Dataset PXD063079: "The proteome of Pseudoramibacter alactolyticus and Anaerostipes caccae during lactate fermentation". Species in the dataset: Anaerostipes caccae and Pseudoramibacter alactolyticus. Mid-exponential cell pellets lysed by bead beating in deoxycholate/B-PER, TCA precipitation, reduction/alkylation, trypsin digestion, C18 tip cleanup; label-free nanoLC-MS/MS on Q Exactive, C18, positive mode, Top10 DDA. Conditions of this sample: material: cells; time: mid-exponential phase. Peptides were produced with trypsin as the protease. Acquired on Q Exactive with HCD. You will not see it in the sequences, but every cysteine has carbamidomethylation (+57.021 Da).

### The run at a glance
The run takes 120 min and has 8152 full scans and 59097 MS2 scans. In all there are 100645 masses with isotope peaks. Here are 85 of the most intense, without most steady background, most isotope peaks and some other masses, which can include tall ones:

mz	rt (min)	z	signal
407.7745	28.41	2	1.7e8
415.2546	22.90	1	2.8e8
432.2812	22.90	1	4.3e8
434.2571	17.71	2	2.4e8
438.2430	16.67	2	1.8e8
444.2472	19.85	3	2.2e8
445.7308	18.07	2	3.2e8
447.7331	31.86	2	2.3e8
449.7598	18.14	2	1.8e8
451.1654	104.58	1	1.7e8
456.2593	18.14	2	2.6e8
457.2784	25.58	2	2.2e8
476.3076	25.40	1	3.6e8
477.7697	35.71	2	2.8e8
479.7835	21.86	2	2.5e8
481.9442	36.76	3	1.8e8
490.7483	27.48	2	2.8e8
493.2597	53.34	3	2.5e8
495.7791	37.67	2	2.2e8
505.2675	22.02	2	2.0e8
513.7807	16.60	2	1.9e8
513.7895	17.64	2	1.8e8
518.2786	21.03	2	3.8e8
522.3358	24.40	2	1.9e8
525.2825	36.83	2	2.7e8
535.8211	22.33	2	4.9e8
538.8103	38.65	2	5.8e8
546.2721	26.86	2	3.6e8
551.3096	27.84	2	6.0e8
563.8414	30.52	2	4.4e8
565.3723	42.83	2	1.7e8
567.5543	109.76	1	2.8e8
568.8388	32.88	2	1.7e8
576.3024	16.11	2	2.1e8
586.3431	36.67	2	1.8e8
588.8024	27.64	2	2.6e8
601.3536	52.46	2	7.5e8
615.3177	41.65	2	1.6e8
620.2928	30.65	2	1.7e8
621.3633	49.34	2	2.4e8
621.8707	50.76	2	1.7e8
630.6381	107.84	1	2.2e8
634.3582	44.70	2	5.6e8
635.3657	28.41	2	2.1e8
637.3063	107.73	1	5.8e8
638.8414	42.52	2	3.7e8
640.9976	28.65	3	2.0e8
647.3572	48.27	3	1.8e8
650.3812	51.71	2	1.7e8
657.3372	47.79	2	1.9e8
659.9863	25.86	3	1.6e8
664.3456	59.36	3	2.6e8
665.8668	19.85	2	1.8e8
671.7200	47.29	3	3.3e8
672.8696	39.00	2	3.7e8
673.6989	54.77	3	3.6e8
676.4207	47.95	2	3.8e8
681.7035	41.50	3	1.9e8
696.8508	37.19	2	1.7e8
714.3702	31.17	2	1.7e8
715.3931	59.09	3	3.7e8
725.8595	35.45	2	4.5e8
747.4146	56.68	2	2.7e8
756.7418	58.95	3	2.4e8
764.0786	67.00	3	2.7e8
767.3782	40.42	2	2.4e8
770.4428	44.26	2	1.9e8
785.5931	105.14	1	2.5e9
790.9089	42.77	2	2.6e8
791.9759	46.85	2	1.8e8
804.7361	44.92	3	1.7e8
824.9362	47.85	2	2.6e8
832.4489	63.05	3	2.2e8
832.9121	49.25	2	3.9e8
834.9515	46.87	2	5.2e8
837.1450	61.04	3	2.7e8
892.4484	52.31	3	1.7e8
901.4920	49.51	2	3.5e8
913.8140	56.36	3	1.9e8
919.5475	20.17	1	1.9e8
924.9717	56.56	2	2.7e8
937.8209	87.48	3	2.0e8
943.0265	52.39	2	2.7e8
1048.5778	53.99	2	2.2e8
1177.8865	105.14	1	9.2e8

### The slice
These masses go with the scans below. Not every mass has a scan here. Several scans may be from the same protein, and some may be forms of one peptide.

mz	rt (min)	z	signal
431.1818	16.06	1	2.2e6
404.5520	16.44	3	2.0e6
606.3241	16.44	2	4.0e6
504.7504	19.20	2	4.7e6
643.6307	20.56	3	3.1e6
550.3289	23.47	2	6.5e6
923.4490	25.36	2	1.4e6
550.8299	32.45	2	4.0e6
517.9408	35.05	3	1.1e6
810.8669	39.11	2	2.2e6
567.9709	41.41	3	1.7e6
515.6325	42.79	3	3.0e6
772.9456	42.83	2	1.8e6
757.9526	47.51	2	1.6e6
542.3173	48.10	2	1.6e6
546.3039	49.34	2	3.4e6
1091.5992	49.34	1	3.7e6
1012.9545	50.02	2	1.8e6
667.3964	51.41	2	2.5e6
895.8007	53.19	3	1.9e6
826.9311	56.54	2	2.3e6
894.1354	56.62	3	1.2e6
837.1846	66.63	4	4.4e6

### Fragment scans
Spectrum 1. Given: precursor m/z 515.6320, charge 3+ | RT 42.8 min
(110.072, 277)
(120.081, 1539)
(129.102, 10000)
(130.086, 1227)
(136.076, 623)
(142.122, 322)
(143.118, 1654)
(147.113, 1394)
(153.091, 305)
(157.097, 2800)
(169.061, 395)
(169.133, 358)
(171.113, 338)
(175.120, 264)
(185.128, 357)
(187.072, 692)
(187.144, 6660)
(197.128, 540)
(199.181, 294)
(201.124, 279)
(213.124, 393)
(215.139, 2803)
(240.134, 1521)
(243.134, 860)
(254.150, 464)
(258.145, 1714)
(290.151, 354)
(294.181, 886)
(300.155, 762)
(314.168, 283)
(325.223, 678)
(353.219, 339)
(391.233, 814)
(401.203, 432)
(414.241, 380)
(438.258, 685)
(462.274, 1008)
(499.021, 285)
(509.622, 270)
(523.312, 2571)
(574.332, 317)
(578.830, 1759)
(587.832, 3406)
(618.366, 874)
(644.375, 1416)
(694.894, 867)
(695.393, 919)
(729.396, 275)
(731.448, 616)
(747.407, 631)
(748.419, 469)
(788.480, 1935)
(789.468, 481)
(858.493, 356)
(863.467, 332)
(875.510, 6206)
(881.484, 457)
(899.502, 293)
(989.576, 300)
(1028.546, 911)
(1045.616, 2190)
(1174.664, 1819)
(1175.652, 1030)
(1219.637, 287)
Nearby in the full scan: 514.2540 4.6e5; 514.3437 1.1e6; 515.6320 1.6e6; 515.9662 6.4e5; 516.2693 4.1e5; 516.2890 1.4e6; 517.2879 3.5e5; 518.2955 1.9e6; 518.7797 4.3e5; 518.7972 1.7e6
Sequences that fit:
* GVTLEGISGLRPAFK - 99%
Fragment assignments: 120.081 = F immonium, 129.102 = a2, 130.086 = y1-NH3, 143.118 = internal GI-CO, 147.113 = y1, 157.097 = b2, 169.061 = internal EG-H2O, 171.113 = internal GI, 187.072 = internal EG, 187.144 = internal TL-CO, 197.128 = internal TL-H2O, 201.124 = internal VT, 215.139 = internal TL, 240.134 = b3-H2O, 243.134 = internal LE, 258.145 = b3, 294.181 = y2, 300.155 = internal LEG, 353.219 = b4-H2O, 401.203 = internal TLEG, 438.258 = y8++, 462.274 = y4, 509.622 = precursor-H2O+++, 523.312 = y10++, 578.830 = y11-H2O++, 587.832 = y11++, 618.366 = y5, 644.375 = y12++, 694.894 = y13++, 695.393 = y13++ iso1, 788.480 = y7, 858.493 = y8-NH3, 875.510 = y8, 1045.616 = y10, 1174.664 = y11

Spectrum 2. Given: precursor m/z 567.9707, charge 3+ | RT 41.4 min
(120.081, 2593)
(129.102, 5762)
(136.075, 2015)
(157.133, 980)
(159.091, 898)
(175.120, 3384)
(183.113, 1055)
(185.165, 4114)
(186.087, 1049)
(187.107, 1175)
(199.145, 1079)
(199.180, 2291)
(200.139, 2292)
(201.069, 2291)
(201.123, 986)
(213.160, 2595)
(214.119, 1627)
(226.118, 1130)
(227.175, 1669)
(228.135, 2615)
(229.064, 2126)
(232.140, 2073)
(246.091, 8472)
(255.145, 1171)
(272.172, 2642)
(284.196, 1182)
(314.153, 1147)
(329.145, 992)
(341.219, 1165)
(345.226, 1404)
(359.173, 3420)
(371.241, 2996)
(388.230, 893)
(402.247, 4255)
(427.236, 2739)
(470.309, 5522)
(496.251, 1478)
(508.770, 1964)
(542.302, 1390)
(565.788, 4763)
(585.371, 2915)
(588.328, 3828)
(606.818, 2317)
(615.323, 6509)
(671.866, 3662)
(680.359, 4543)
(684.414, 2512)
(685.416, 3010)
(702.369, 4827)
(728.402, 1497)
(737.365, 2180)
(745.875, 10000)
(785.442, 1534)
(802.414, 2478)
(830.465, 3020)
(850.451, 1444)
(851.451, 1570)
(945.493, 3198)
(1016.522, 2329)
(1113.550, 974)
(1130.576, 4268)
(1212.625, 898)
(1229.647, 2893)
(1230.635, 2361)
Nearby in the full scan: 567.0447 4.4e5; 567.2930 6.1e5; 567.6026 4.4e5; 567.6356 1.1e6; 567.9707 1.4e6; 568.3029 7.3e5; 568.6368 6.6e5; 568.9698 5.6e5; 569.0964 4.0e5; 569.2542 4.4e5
Sequences that fit:
* MNLIVNADKNWGIGR at M+1 - 99%
Fragment assignments: 159.091 = W immonium, 175.120 = y1, 185.165 = internal IV-CO, 186.087 = internal NA, 199.180 = internal LI-CO, 200.139 = internal NL-CO, 213.160 = internal IV, 214.119 = internal VN, 227.175 = internal LI, 228.135 = internal NL, 229.064 = b2-NH3, 232.140 = y2, 246.091 = b2, 341.219 = internal NLI, 345.226 = y3, 359.173 = b3, 402.247 = y4, 508.770 = y9++, 565.788 = y10++, 588.328 = y5, 606.818 = y11-NH3++, 615.323 = y11++, 671.866 = y12++, 702.369 = y6, 728.402 = y13++, 785.442 = y14++, 830.465 = y7, 945.493 = y8, 1016.522 = y9, 1130.576 = y10, 1212.625 = y11-NH3, 1229.647 = y11

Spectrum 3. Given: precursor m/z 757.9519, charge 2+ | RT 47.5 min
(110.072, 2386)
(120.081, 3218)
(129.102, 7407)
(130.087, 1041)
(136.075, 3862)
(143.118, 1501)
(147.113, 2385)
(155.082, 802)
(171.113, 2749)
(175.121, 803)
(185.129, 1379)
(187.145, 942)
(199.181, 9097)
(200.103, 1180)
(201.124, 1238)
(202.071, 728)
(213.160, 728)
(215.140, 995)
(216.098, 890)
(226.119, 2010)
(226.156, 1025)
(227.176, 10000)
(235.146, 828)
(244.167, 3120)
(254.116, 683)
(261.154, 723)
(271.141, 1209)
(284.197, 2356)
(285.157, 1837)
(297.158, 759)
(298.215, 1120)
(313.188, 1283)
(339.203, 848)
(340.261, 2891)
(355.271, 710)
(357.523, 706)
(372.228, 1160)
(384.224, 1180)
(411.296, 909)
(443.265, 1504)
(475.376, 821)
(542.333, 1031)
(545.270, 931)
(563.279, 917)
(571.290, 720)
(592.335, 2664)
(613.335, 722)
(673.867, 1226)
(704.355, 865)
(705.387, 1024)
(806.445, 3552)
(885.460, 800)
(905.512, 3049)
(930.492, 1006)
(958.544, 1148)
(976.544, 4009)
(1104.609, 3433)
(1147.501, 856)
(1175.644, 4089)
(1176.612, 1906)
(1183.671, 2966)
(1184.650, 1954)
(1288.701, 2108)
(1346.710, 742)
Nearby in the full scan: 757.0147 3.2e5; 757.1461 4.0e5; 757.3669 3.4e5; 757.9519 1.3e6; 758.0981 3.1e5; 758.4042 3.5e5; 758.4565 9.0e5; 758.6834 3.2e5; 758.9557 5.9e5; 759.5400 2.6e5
Sequences that fit:
* IILAQAVTYVAGAPK - 99%
Fragment assignments: 129.102 = y1-H2O, 130.087 = y1-NH3, 136.075 = Y immonium, 143.118 = internal AV-CO, 147.113 = y1, 171.113 = internal AV, 185.129 = internal LA, 199.181 = a2, 200.103 = internal AQ, 201.124 = internal VT, 226.119 = internal GAP, 226.156 = y2-H2O, 227.176 = b2, 244.167 = y2, 271.141 = internal AQA, 297.158 = internal AGAP, 298.215 = internal ILA, 313.188 = internal LAQ, 340.261 = b3, 372.228 = y4, 384.224 = internal LAQA, 411.296 = b4, 443.265 = y5, 542.333 = y6, 705.387 = y7, 806.445 = y8, 905.512 = y9, 958.544 = y10-H2O, 976.544 = y10, 1104.609 = y11, 1175.644 = y12, 1183.671 = b12-NH3

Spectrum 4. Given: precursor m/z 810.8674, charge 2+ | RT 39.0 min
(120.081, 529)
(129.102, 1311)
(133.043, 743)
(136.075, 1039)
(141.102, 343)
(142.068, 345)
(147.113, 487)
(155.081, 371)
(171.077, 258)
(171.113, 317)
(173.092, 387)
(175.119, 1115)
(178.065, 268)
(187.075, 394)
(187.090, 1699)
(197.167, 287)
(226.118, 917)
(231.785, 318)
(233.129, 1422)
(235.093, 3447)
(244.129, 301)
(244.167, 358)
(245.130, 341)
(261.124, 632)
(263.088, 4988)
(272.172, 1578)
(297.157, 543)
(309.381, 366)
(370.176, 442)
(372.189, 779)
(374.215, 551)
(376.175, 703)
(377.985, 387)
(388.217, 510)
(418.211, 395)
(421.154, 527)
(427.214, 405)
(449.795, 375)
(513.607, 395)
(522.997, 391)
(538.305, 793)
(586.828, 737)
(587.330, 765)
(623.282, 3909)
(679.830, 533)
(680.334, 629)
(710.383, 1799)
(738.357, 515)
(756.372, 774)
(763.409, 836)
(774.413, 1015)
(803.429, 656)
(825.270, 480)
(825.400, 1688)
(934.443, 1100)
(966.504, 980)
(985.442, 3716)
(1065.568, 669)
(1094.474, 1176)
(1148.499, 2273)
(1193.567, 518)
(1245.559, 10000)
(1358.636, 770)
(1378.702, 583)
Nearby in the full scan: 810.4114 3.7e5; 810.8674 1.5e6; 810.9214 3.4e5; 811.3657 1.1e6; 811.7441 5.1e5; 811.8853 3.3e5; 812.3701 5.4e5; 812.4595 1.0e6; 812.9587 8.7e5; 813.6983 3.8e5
Sequences that fit:
* MMLPYCDTAYVTR - 99%
Fragment assignments: 133.043 = C(cam) immonium, 136.075 = Y immonium, 155.081 = internal TA-H2O, 173.092 = internal TA, 175.119 = y1, 233.129 = internal PY-CO, 235.093 = a2, 245.130 = internal ML, 261.124 = internal PY, 263.088 = b2, 376.175 = b3, 421.154 = internal PYC, 538.305 = y4, 623.282 = y10++, 679.830 = y11++, 680.334 = y11++ iso1, 710.383 = y6, 825.400 = y7, 985.442 = y8, 1148.499 = y9, 1245.559 = y10, 1358.636 = y11

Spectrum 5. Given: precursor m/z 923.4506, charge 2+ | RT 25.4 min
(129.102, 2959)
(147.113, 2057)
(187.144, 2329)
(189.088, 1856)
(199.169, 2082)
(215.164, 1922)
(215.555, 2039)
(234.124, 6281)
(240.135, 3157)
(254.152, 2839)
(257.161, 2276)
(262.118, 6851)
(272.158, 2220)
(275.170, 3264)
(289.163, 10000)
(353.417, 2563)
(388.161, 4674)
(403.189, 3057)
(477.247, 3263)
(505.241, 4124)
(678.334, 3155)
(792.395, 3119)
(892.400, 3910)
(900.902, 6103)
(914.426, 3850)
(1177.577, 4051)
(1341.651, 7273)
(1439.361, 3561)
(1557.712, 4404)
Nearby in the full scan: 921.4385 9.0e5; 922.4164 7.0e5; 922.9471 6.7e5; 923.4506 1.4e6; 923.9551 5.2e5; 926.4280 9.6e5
Sequences that fit:
* NFSGVYCATKEEALQK at M+1 - 90%
Fragment assignments: 129.102 = y1-H2O, 147.113 = y1, 234.124 = a2, 257.161 = y2-H2O, 262.118 = b2, 275.170 = y2, 388.161 = b4-H2O, 477.247 = a5, 505.241 = b5, 792.395 = y14++, 914.426 = precursor-NH3++, 1177.577 = y10

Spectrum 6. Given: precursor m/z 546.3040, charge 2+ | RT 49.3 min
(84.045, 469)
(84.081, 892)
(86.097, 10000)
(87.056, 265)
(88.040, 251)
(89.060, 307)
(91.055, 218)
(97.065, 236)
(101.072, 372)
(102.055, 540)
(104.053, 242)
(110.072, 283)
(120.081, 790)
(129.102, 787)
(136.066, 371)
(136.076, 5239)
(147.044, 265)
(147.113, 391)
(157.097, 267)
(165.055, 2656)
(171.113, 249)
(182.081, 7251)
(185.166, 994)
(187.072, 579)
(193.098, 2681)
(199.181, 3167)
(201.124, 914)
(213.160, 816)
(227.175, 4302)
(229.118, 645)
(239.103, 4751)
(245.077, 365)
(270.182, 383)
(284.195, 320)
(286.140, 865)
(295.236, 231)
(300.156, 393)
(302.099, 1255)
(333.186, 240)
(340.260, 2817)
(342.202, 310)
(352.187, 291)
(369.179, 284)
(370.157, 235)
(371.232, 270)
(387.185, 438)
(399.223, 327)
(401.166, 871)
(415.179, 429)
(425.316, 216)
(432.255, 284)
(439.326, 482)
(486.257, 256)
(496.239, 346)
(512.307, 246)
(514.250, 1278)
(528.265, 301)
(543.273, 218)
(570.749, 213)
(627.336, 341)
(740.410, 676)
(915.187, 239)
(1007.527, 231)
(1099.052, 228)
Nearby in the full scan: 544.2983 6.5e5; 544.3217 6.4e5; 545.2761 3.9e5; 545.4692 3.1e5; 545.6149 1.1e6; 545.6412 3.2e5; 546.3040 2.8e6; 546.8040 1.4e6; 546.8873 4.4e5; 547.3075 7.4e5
Sequences that fit:
* IILVGEDLGY - 99%
Fragment assignments: 84.045 = E-H2O immonium, 86.097 = L/I immonium, 88.040 = D immonium, 102.055 = E immonium, 129.102 = internal VG-CO, 136.076 = Y immonium, 157.097 = internal VG, 171.113 = internal LG, 182.081 = y1, 185.166 = internal LV-CO, 187.072 = internal GE, 199.181 = a2, 201.124 = internal DL-CO, 213.160 = internal LV, 227.175 = b2, 229.118 = internal DL, 239.103 = y2, 245.077 = internal ED, 270.182 = internal LVG, 286.140 = internal VGE, 302.099 = internal GED, 340.260 = b3, 352.187 = y3, 399.223 = internal LVGE, 401.166 = internal VGED, 439.326 = b4

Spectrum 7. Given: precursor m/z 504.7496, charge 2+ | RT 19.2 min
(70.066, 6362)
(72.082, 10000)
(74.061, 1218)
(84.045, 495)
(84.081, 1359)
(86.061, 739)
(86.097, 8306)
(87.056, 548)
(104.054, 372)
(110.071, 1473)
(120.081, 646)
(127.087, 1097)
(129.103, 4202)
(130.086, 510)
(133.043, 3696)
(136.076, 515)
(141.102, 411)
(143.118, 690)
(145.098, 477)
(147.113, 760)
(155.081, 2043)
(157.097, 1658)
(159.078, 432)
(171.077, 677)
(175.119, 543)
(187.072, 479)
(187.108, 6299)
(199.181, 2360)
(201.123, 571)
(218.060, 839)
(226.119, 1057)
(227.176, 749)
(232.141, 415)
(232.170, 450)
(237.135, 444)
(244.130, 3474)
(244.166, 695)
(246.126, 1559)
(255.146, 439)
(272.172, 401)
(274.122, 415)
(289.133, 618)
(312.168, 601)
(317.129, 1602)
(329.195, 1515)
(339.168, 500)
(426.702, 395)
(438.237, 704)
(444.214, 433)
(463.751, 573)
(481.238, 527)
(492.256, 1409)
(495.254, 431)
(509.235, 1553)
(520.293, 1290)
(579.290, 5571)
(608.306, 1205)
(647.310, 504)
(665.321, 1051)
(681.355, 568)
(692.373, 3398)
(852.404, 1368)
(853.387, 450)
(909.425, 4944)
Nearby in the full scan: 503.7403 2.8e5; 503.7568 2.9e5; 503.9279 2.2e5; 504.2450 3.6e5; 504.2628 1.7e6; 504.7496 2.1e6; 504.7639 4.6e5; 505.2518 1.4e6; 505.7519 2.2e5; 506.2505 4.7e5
Sequences that fit:
* VGCLSYGPR - 99%
Fragment assignments: 70.066 = P immonium, 72.082 = V immonium, 86.097 = L/I immonium, 127.087 = internal GP-CO, 129.103 = a2, 133.043 = C(cam) immonium, 136.076 = Y immonium, 155.081 = internal GP, 157.097 = b2, 175.119 = y1, 201.123 = internal LS, 218.060 = internal GC, 246.126 = internal CL-CO, 255.146 = y2-NH3, 272.172 = y2, 274.122 = internal CL, 289.133 = a3, 312.168 = y3-NH3, 317.129 = b3, 329.195 = y3, 426.702 = y7++, 492.256 = y4, 579.290 = y5, 692.373 = y6, 852.404 = y7, 909.425 = y8

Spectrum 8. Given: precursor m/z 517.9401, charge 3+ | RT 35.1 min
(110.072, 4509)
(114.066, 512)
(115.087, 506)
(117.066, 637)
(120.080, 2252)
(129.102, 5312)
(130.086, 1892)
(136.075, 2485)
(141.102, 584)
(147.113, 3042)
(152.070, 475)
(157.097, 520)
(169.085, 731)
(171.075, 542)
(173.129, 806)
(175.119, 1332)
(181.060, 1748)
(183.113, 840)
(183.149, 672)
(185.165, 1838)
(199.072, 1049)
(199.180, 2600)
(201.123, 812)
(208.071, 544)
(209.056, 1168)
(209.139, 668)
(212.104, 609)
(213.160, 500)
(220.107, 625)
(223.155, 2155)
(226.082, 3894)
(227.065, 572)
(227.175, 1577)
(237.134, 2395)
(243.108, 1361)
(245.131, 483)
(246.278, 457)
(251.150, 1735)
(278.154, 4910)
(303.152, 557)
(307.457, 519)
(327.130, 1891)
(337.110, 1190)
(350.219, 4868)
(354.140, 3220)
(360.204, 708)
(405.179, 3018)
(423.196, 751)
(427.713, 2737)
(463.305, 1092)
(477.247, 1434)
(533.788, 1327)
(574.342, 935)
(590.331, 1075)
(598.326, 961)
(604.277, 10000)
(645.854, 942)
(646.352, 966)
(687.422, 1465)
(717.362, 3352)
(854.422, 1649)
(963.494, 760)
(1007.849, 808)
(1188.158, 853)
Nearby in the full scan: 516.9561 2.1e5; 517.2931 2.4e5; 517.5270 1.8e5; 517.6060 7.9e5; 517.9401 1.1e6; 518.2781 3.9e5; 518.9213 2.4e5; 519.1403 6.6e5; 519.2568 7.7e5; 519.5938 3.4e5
Sequences that fit:
* ENQLLVHIPNDMK at M+1 - 99%
Fragment assignments: 110.072 = H immonium, 129.102 = y1-H2O, 130.086 = y1-NH3, 147.113 = y1, 185.165 = internal LV-CO, 199.180 = internal LL-CO, 209.139 = internal VH-CO, 212.104 = internal PN, 213.160 = internal LV, 223.155 = internal HI-CO, 226.082 = b2-H2O, 227.065 = b2-NH3, 227.175 = internal LL, 237.134 = internal VH, 243.108 = internal NQ, 251.150 = internal HI, 278.154 = y2, 327.130 = internal PND, 350.219 = internal LVH, 354.140 = b3-H2O, 427.713 = y7++, 463.305 = internal LLVH, 477.247 = y8++, 533.788 = y9++, 590.331 = y10++, 598.326 = b5, 604.277 = y5, 645.854 = y11-NH3++, 646.352 = y11-NH3++ iso1, 717.362 = y6, 854.422 = y7

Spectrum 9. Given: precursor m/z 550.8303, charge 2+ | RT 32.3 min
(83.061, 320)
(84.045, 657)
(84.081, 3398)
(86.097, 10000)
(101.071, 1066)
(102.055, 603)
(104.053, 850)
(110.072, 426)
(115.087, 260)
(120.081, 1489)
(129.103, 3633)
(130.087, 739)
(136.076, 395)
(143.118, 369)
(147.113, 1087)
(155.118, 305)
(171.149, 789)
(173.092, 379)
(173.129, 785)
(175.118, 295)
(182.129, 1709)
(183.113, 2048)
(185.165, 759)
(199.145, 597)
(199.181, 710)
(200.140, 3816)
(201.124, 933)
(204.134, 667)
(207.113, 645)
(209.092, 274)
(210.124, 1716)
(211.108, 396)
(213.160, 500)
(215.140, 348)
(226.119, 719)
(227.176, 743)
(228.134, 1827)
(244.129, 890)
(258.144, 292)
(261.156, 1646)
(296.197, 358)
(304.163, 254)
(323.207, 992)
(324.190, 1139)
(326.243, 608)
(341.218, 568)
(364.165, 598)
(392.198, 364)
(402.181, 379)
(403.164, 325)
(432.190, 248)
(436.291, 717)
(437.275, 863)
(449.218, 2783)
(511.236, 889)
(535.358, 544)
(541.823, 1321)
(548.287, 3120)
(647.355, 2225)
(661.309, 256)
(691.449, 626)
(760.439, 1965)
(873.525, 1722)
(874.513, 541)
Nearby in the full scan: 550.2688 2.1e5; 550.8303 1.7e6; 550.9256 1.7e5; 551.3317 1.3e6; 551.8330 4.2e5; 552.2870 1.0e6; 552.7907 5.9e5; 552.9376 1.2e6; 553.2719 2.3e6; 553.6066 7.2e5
Sequences that fit:
* QVILVVGMNK - 99%
Fragment assignments: 84.045 = Q-NH3 immonium, 84.081 = K-NH3 immonium, 86.097 = L/I immonium, 101.071 = a1, 104.053 = M immonium, 129.103 = y1-H2O, 130.087 = y1-NH3, 147.113 = y1, 171.149 = internal VV-CO, 185.165 = internal VI-CO, 199.145 = internal VV, 199.181 = internal IL-CO, 200.140 = a2, 210.124 = b2-H2O, 211.108 = b2-NH3, 213.160 = internal VI, 227.176 = internal IL, 228.134 = b2, 244.129 = y2-NH3, 261.156 = y2, 323.207 = b3-H2O, 324.190 = b3-NH3, 326.243 = internal VIL, 341.218 = b3, 392.198 = y3, 402.181 = internal VGMN, 432.190 = y4-NH3, 436.291 = b4-H2O, 437.275 = b4-NH3, 449.218 = y4, 535.358 = b5-H2O, 541.823 = precursor-H2O++, 548.287 = y5, 647.355 = y6, 691.449 = b7-H2O, 760.439 = y7, 873.525 = y8

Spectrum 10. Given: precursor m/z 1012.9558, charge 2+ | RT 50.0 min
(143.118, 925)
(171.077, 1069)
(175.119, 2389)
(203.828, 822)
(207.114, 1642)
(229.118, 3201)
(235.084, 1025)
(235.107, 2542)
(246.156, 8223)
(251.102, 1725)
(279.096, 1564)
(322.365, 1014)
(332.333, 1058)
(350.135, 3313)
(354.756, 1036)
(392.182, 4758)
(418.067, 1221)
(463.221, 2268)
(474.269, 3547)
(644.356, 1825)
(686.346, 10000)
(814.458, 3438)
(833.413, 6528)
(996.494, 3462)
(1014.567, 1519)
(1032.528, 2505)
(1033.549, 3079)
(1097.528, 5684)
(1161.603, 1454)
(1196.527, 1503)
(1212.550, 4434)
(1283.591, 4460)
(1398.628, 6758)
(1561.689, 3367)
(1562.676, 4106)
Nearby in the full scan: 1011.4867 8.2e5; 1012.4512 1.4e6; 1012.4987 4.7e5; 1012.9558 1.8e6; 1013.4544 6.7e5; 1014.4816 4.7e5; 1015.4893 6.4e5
Sequences that fit:
* LDYAYDADTYFPDLDAR at M+1 - 99%
Fragment assignments: 175.119 = y1, 207.114 = internal YA-CO, 229.118 = b2, 235.107 = internal YA, 246.156 = y2, 251.102 = internal DY-CO, 279.096 = internal DY, 350.135 = internal DYA, 392.182 = b3, 463.221 = b4, 474.269 = y4, 686.346 = y6, 833.413 = y7, 996.494 = y8, 1097.528 = y9, 1212.550 = y10, 1283.591 = y11, 1398.628 = y12, 1561.689 = y13

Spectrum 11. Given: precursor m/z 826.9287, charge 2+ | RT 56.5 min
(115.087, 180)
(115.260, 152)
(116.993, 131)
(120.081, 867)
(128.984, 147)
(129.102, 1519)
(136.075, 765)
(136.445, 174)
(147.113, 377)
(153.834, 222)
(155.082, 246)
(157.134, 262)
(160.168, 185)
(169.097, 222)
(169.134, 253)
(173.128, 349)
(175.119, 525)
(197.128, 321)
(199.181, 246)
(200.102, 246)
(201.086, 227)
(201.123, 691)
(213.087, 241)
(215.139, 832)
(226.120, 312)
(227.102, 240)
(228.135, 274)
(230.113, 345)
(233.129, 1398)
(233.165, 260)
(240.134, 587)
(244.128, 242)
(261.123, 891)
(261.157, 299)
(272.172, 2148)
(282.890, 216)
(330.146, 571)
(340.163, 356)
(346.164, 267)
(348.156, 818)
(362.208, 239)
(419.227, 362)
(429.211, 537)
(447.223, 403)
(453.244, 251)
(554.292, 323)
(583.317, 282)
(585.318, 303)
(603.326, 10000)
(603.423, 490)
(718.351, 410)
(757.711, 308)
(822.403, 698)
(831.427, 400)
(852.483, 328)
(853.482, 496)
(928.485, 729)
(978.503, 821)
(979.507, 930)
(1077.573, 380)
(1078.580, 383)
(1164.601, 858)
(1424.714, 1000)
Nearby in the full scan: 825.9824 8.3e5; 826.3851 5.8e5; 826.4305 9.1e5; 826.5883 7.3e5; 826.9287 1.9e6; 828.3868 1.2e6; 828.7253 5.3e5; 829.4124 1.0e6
Sequences that fit: unidentified

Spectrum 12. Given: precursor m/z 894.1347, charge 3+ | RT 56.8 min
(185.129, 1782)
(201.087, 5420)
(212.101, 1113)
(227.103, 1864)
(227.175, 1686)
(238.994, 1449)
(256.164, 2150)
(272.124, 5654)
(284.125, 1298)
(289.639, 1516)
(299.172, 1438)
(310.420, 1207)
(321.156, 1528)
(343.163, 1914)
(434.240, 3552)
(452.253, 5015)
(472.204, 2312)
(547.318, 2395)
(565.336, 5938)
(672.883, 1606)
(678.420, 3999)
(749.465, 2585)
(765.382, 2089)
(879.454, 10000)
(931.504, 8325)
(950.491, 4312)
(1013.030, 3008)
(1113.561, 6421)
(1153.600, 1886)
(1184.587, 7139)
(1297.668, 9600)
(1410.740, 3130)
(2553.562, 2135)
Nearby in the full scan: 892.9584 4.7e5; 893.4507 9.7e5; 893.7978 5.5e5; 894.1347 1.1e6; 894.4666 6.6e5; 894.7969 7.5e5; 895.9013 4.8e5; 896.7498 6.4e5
Sequences that fit: not identified

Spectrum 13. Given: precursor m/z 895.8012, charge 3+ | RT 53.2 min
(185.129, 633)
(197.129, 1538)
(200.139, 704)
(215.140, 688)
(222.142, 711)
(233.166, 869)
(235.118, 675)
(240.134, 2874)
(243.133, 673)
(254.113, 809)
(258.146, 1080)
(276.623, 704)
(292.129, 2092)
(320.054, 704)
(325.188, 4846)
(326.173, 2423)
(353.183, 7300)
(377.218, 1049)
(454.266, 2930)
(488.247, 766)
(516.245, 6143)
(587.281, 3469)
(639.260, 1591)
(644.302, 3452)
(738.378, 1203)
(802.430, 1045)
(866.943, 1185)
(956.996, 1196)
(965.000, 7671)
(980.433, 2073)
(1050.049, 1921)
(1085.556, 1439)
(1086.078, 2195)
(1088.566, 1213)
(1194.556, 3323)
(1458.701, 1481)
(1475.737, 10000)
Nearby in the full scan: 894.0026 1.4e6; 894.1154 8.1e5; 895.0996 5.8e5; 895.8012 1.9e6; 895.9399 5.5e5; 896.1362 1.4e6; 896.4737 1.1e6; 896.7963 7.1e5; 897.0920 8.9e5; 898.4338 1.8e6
Sequences that fit:
* [Gln->pyro-Glu]-QAAVYAGIPVEKPALTLNNLCGSGMK - 90%
Fragment assignments: 185.129 = internal AL, 197.129 = internal PV, 215.140 = internal LT, 240.134 = internal EK-H2O, 254.113 = b3, 258.146 = internal EK, 292.129 = internal YAG, 325.188 = a4, 326.173 = internal PVE, 353.183 = b4, 454.266 = internal PVEK, 488.247 = a5, 516.245 = b5, 587.281 = b6, 639.260 = y6, 644.302 = b7, 738.378 = y14++, 802.430 = y15++, 866.943 = y16++, 965.000 = y18++, 980.433 = y9, 1050.049 = y20++, 1085.556 = y21++, 1194.556 = y11, 1458.701 = y14-NH3, 1475.737 = y14

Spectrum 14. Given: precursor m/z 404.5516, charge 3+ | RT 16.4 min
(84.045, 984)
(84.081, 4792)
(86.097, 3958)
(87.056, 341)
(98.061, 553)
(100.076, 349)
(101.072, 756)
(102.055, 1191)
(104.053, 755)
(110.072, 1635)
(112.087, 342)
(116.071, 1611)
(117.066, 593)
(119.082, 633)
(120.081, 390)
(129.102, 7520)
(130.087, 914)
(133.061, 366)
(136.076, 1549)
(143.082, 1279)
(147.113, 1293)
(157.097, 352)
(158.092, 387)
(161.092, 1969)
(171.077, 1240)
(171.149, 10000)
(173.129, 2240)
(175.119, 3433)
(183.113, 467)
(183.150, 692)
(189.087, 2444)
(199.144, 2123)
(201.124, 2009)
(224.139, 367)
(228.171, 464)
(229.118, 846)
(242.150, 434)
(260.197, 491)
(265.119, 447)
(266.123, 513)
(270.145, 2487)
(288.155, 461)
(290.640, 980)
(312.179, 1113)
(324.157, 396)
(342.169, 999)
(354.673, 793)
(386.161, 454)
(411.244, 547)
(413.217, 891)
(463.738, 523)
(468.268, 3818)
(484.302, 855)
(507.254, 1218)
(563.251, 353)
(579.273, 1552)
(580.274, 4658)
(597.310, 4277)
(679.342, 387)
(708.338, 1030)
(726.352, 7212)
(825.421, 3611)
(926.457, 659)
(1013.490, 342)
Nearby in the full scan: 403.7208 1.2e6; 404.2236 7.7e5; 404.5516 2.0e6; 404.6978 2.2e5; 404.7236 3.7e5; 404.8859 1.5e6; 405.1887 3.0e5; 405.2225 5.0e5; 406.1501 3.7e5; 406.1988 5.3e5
Sequences that fit:
* VVSTVEEGVHR - 99%
Fragment assignments: 84.045 = E-H2O immonium, 102.055 = E immonium, 110.072 = H immonium, 112.087 = R-NH3 immonium, 129.102 = internal GV-CO, 157.097 = internal GV, 158.092 = y1-NH3, 161.092 = internal ST-CO, 171.077 = internal ST-H2O, 171.149 = a2, 173.129 = internal TV-CO, 175.119 = y1, 183.113 = internal TV-H2O, 189.087 = internal ST, 199.144 = b2, 201.124 = internal TV, 229.118 = internal VE, 270.145 = internal VST-H2O, 288.155 = internal VST, 312.179 = y2, 354.673 = y6-H2O++, 411.244 = y3, 413.217 = y7++, 463.738 = y8++, 468.268 = y4, 507.254 = y9++, 597.310 = y5, 708.338 = y6-H2O, 726.352 = y6, 825.421 = y7

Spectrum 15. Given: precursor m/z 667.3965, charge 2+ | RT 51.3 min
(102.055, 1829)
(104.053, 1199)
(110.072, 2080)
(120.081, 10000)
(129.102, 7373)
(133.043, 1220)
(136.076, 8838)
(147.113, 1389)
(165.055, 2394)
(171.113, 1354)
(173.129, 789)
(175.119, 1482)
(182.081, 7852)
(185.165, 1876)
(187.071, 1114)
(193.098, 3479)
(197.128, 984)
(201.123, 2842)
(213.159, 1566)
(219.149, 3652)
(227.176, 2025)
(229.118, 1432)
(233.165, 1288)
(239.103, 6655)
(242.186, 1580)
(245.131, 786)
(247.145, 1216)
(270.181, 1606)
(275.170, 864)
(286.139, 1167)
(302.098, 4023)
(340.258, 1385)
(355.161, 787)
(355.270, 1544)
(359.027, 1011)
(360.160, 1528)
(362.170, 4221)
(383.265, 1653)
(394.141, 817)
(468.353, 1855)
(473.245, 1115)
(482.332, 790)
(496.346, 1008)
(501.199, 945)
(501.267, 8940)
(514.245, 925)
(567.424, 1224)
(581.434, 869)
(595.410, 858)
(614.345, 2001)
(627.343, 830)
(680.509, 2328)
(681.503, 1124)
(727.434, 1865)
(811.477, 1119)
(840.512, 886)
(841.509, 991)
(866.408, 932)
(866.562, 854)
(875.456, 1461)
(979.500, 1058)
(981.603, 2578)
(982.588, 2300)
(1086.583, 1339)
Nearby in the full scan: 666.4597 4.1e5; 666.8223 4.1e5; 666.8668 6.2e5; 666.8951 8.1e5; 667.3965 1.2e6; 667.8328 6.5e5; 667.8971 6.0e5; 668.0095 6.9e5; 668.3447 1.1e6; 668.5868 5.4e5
Sequences that fit:
* IKIILVGEDLGY at M+1 - 99%
Fragment assignments: 102.055 = E immonium, 136.076 = Y immonium, 182.081 = y1, 239.103 = y2, 242.186 = b2, 270.181 = internal LVG, 286.139 = internal VGE, 302.098 = internal GED, 340.258 = internal IIL, 355.270 = b3, 383.265 = internal ILVG, 468.353 = b4, 581.434 = b5, 680.509 = b6, 866.562 = b8, 981.603 = b9

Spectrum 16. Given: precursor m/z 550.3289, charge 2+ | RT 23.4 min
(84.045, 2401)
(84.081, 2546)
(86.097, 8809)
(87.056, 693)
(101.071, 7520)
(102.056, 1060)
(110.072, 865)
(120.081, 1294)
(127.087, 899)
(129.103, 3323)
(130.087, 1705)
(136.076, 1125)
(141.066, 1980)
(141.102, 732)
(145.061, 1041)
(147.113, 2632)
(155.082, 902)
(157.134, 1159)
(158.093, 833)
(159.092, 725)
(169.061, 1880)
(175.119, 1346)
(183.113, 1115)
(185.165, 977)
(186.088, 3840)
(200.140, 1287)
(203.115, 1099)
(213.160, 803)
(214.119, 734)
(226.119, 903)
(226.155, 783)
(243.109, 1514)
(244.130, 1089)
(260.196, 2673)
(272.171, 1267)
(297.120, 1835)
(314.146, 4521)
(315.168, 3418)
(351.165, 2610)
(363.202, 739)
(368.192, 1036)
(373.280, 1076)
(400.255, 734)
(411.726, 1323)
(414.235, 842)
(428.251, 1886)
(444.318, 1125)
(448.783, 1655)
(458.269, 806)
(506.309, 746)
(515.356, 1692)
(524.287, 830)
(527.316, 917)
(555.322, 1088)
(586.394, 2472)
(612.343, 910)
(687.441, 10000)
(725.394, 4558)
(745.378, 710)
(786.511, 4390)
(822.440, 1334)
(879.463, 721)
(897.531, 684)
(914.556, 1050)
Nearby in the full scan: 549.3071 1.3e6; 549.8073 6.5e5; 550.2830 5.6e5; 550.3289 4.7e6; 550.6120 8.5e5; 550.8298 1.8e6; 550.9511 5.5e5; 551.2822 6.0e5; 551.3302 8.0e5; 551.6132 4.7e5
Sequences that fit:
* ANQVTAAAIIK - 99%
Fragment assignments: 84.045 = Q-NH3 immonium, 84.081 = K-NH3 immonium, 86.097 = L/I immonium, 87.056 = N immonium, 101.071 = Q immonium, 129.103 = y1-H2O, 130.087 = y1-NH3, 147.113 = y1, 158.093 = a2, 169.061 = b2-NH3, 186.088 = b2, 214.119 = internal AAA, 226.119 = internal TAA-H2O, 243.109 = internal NQ, 244.130 = internal TAA, 260.196 = y2, 297.120 = b3-NH3, 314.146 = b3, 315.168 = internal TAAA, 373.280 = y3, 444.318 = y4, 448.783 = y9-H2O++, 515.356 = y5, 586.394 = y6, 687.441 = y7, 786.511 = y8, 822.440 = b9-H2O, 897.531 = y9-NH3, 914.556 = y9

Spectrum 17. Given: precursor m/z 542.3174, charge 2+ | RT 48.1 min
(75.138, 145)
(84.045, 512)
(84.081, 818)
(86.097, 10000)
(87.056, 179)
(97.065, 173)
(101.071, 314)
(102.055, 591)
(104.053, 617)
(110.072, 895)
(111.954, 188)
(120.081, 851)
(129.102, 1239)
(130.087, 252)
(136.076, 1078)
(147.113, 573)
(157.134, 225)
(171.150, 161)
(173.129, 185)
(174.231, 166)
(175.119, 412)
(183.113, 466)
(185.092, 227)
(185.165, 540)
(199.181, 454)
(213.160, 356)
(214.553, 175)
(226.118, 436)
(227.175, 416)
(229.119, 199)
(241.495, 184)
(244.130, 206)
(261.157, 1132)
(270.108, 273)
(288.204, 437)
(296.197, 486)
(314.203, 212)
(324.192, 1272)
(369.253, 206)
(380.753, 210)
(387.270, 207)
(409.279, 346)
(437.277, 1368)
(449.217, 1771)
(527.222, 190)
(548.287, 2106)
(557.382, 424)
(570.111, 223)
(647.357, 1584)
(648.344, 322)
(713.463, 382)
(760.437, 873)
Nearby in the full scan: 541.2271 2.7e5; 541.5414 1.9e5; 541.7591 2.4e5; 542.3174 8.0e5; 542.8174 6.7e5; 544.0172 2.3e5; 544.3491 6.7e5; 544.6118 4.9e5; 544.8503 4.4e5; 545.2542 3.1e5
Relative to scan 9, the neutral mass is about 17.03 Da lighter. Recurring here: that scan's y1, y2, y4, y5, y6 and y7. Moved by the same mass: scan 9's b3 to 324.192.
Sequences that fit:
* [Gln->pyro-Glu]-QVILVVGMNK - 99%
Fragment assignments: 84.045 = a1, 84.081 = K-NH3 immonium, 86.097 = L/I immonium, 87.056 = N immonium, 101.071 = Q immonium, 104.053 = M immonium, 129.102 = y1-H2O, 130.087 = y1-NH3, 147.113 = y1, 183.113 = a2, 185.165 = internal VI-CO, 199.181 = internal IL-CO, 213.160 = internal VI, 227.175 = internal IL, 244.130 = y2-NH3, 261.157 = y2, 296.197 = a3, 324.192 = b3, 369.253 = internal LVVG, 409.279 = a4, 437.277 = b4, 449.217 = y4, 548.287 = y5, 647.357 = y6, 760.437 = y7

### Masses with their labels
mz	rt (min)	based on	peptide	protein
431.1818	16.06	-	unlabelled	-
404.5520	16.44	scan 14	VVSTVEEGVHR	LUD domain-containing protein (B0MCR9)
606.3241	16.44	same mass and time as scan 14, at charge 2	VVSTVEEGVHR	LUD domain-containing protein (B0MCR9)
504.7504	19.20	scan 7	VGCLSYGPR	LUD domain-containing protein (B0MCR9)
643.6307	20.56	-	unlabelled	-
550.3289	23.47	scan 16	ANQVTAAAIIK	LUD domain-containing protein (B0MCR9)
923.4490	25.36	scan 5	NFSGVYCATKEEALQK at M+1	LUD domain-containing protein (B0MCR9)
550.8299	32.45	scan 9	QVILVVGMNK	LUD domain-containing protein (B0MCR9)
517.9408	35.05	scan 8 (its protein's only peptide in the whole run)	ENQLLVHIPNDMK at M+1	folA (rests on one peptide)
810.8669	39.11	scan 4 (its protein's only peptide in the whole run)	MMLPYCDTAYVTR	folA (rests on one peptide)
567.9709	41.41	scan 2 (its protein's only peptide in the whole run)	MNLIVNADKNWGIGR at M+1	folA (rests on one peptide)
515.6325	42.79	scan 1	GVTLEGISGLRPAFK	Acetyl-CoA acetyltransferase (E6MHW2)
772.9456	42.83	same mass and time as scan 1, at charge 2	GVTLEGISGLRPAFK	Acetyl-CoA acetyltransferase (E6MHW2)
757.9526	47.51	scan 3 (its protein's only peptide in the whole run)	IILAQAVTYVAGAPK	Replication-associated recombination protein A (B0M961) (rests on one peptide)
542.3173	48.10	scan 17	[Gln->pyro-Glu]-QVILVVGMNK	LUD domain-containing protein (B0MCR9)
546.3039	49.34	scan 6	IILVGEDLGY	LUD domain-containing protein (B0MCR9)
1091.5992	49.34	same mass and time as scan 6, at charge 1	IILVGEDLGY	LUD domain-containing protein (B0MCR9)
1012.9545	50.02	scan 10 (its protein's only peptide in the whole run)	LDYAYDADTYFPDLDAR at M+1	folA (rests on one peptide)
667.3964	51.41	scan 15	IKIILVGEDLGY at M+1	LUD domain-containing protein (B0MCR9)
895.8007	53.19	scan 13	[Gln->pyro-Glu]-QAAVYAGIPVEKPALTLNNLCGSGMK	Acetyl-CoA acetyltransferase (E6MHW2)
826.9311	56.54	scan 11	unlabelled	-
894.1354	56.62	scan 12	unlabelled	-
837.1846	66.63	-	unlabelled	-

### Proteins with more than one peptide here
- Scans 1 and 13: 2 peptides of Acetyl-CoA acetyltransferase (HMP0721_1667, E6MHW2, Pseudoramibacter alactolyticus). These scans cover residues 74-99 and 228-242 of its 399 residues.
- Scans 2, 4, 8 and 10: 4 peptides of Dihydrofolate reductase (folA, B0M928, Anaerostipes caccae). These scans cover residues 1-28 and 106-135 of its 165 residues.
- Scans 5, 6, 7, 9, 14, 15, 16 and 17: 7 peptides of LUD domain-containing protein (ANACAC_01361, B0MCR9, Anaerostipes caccae). These scans cover residues 6-16, 22-37, 121-150 and 200-211 of its 211 residues.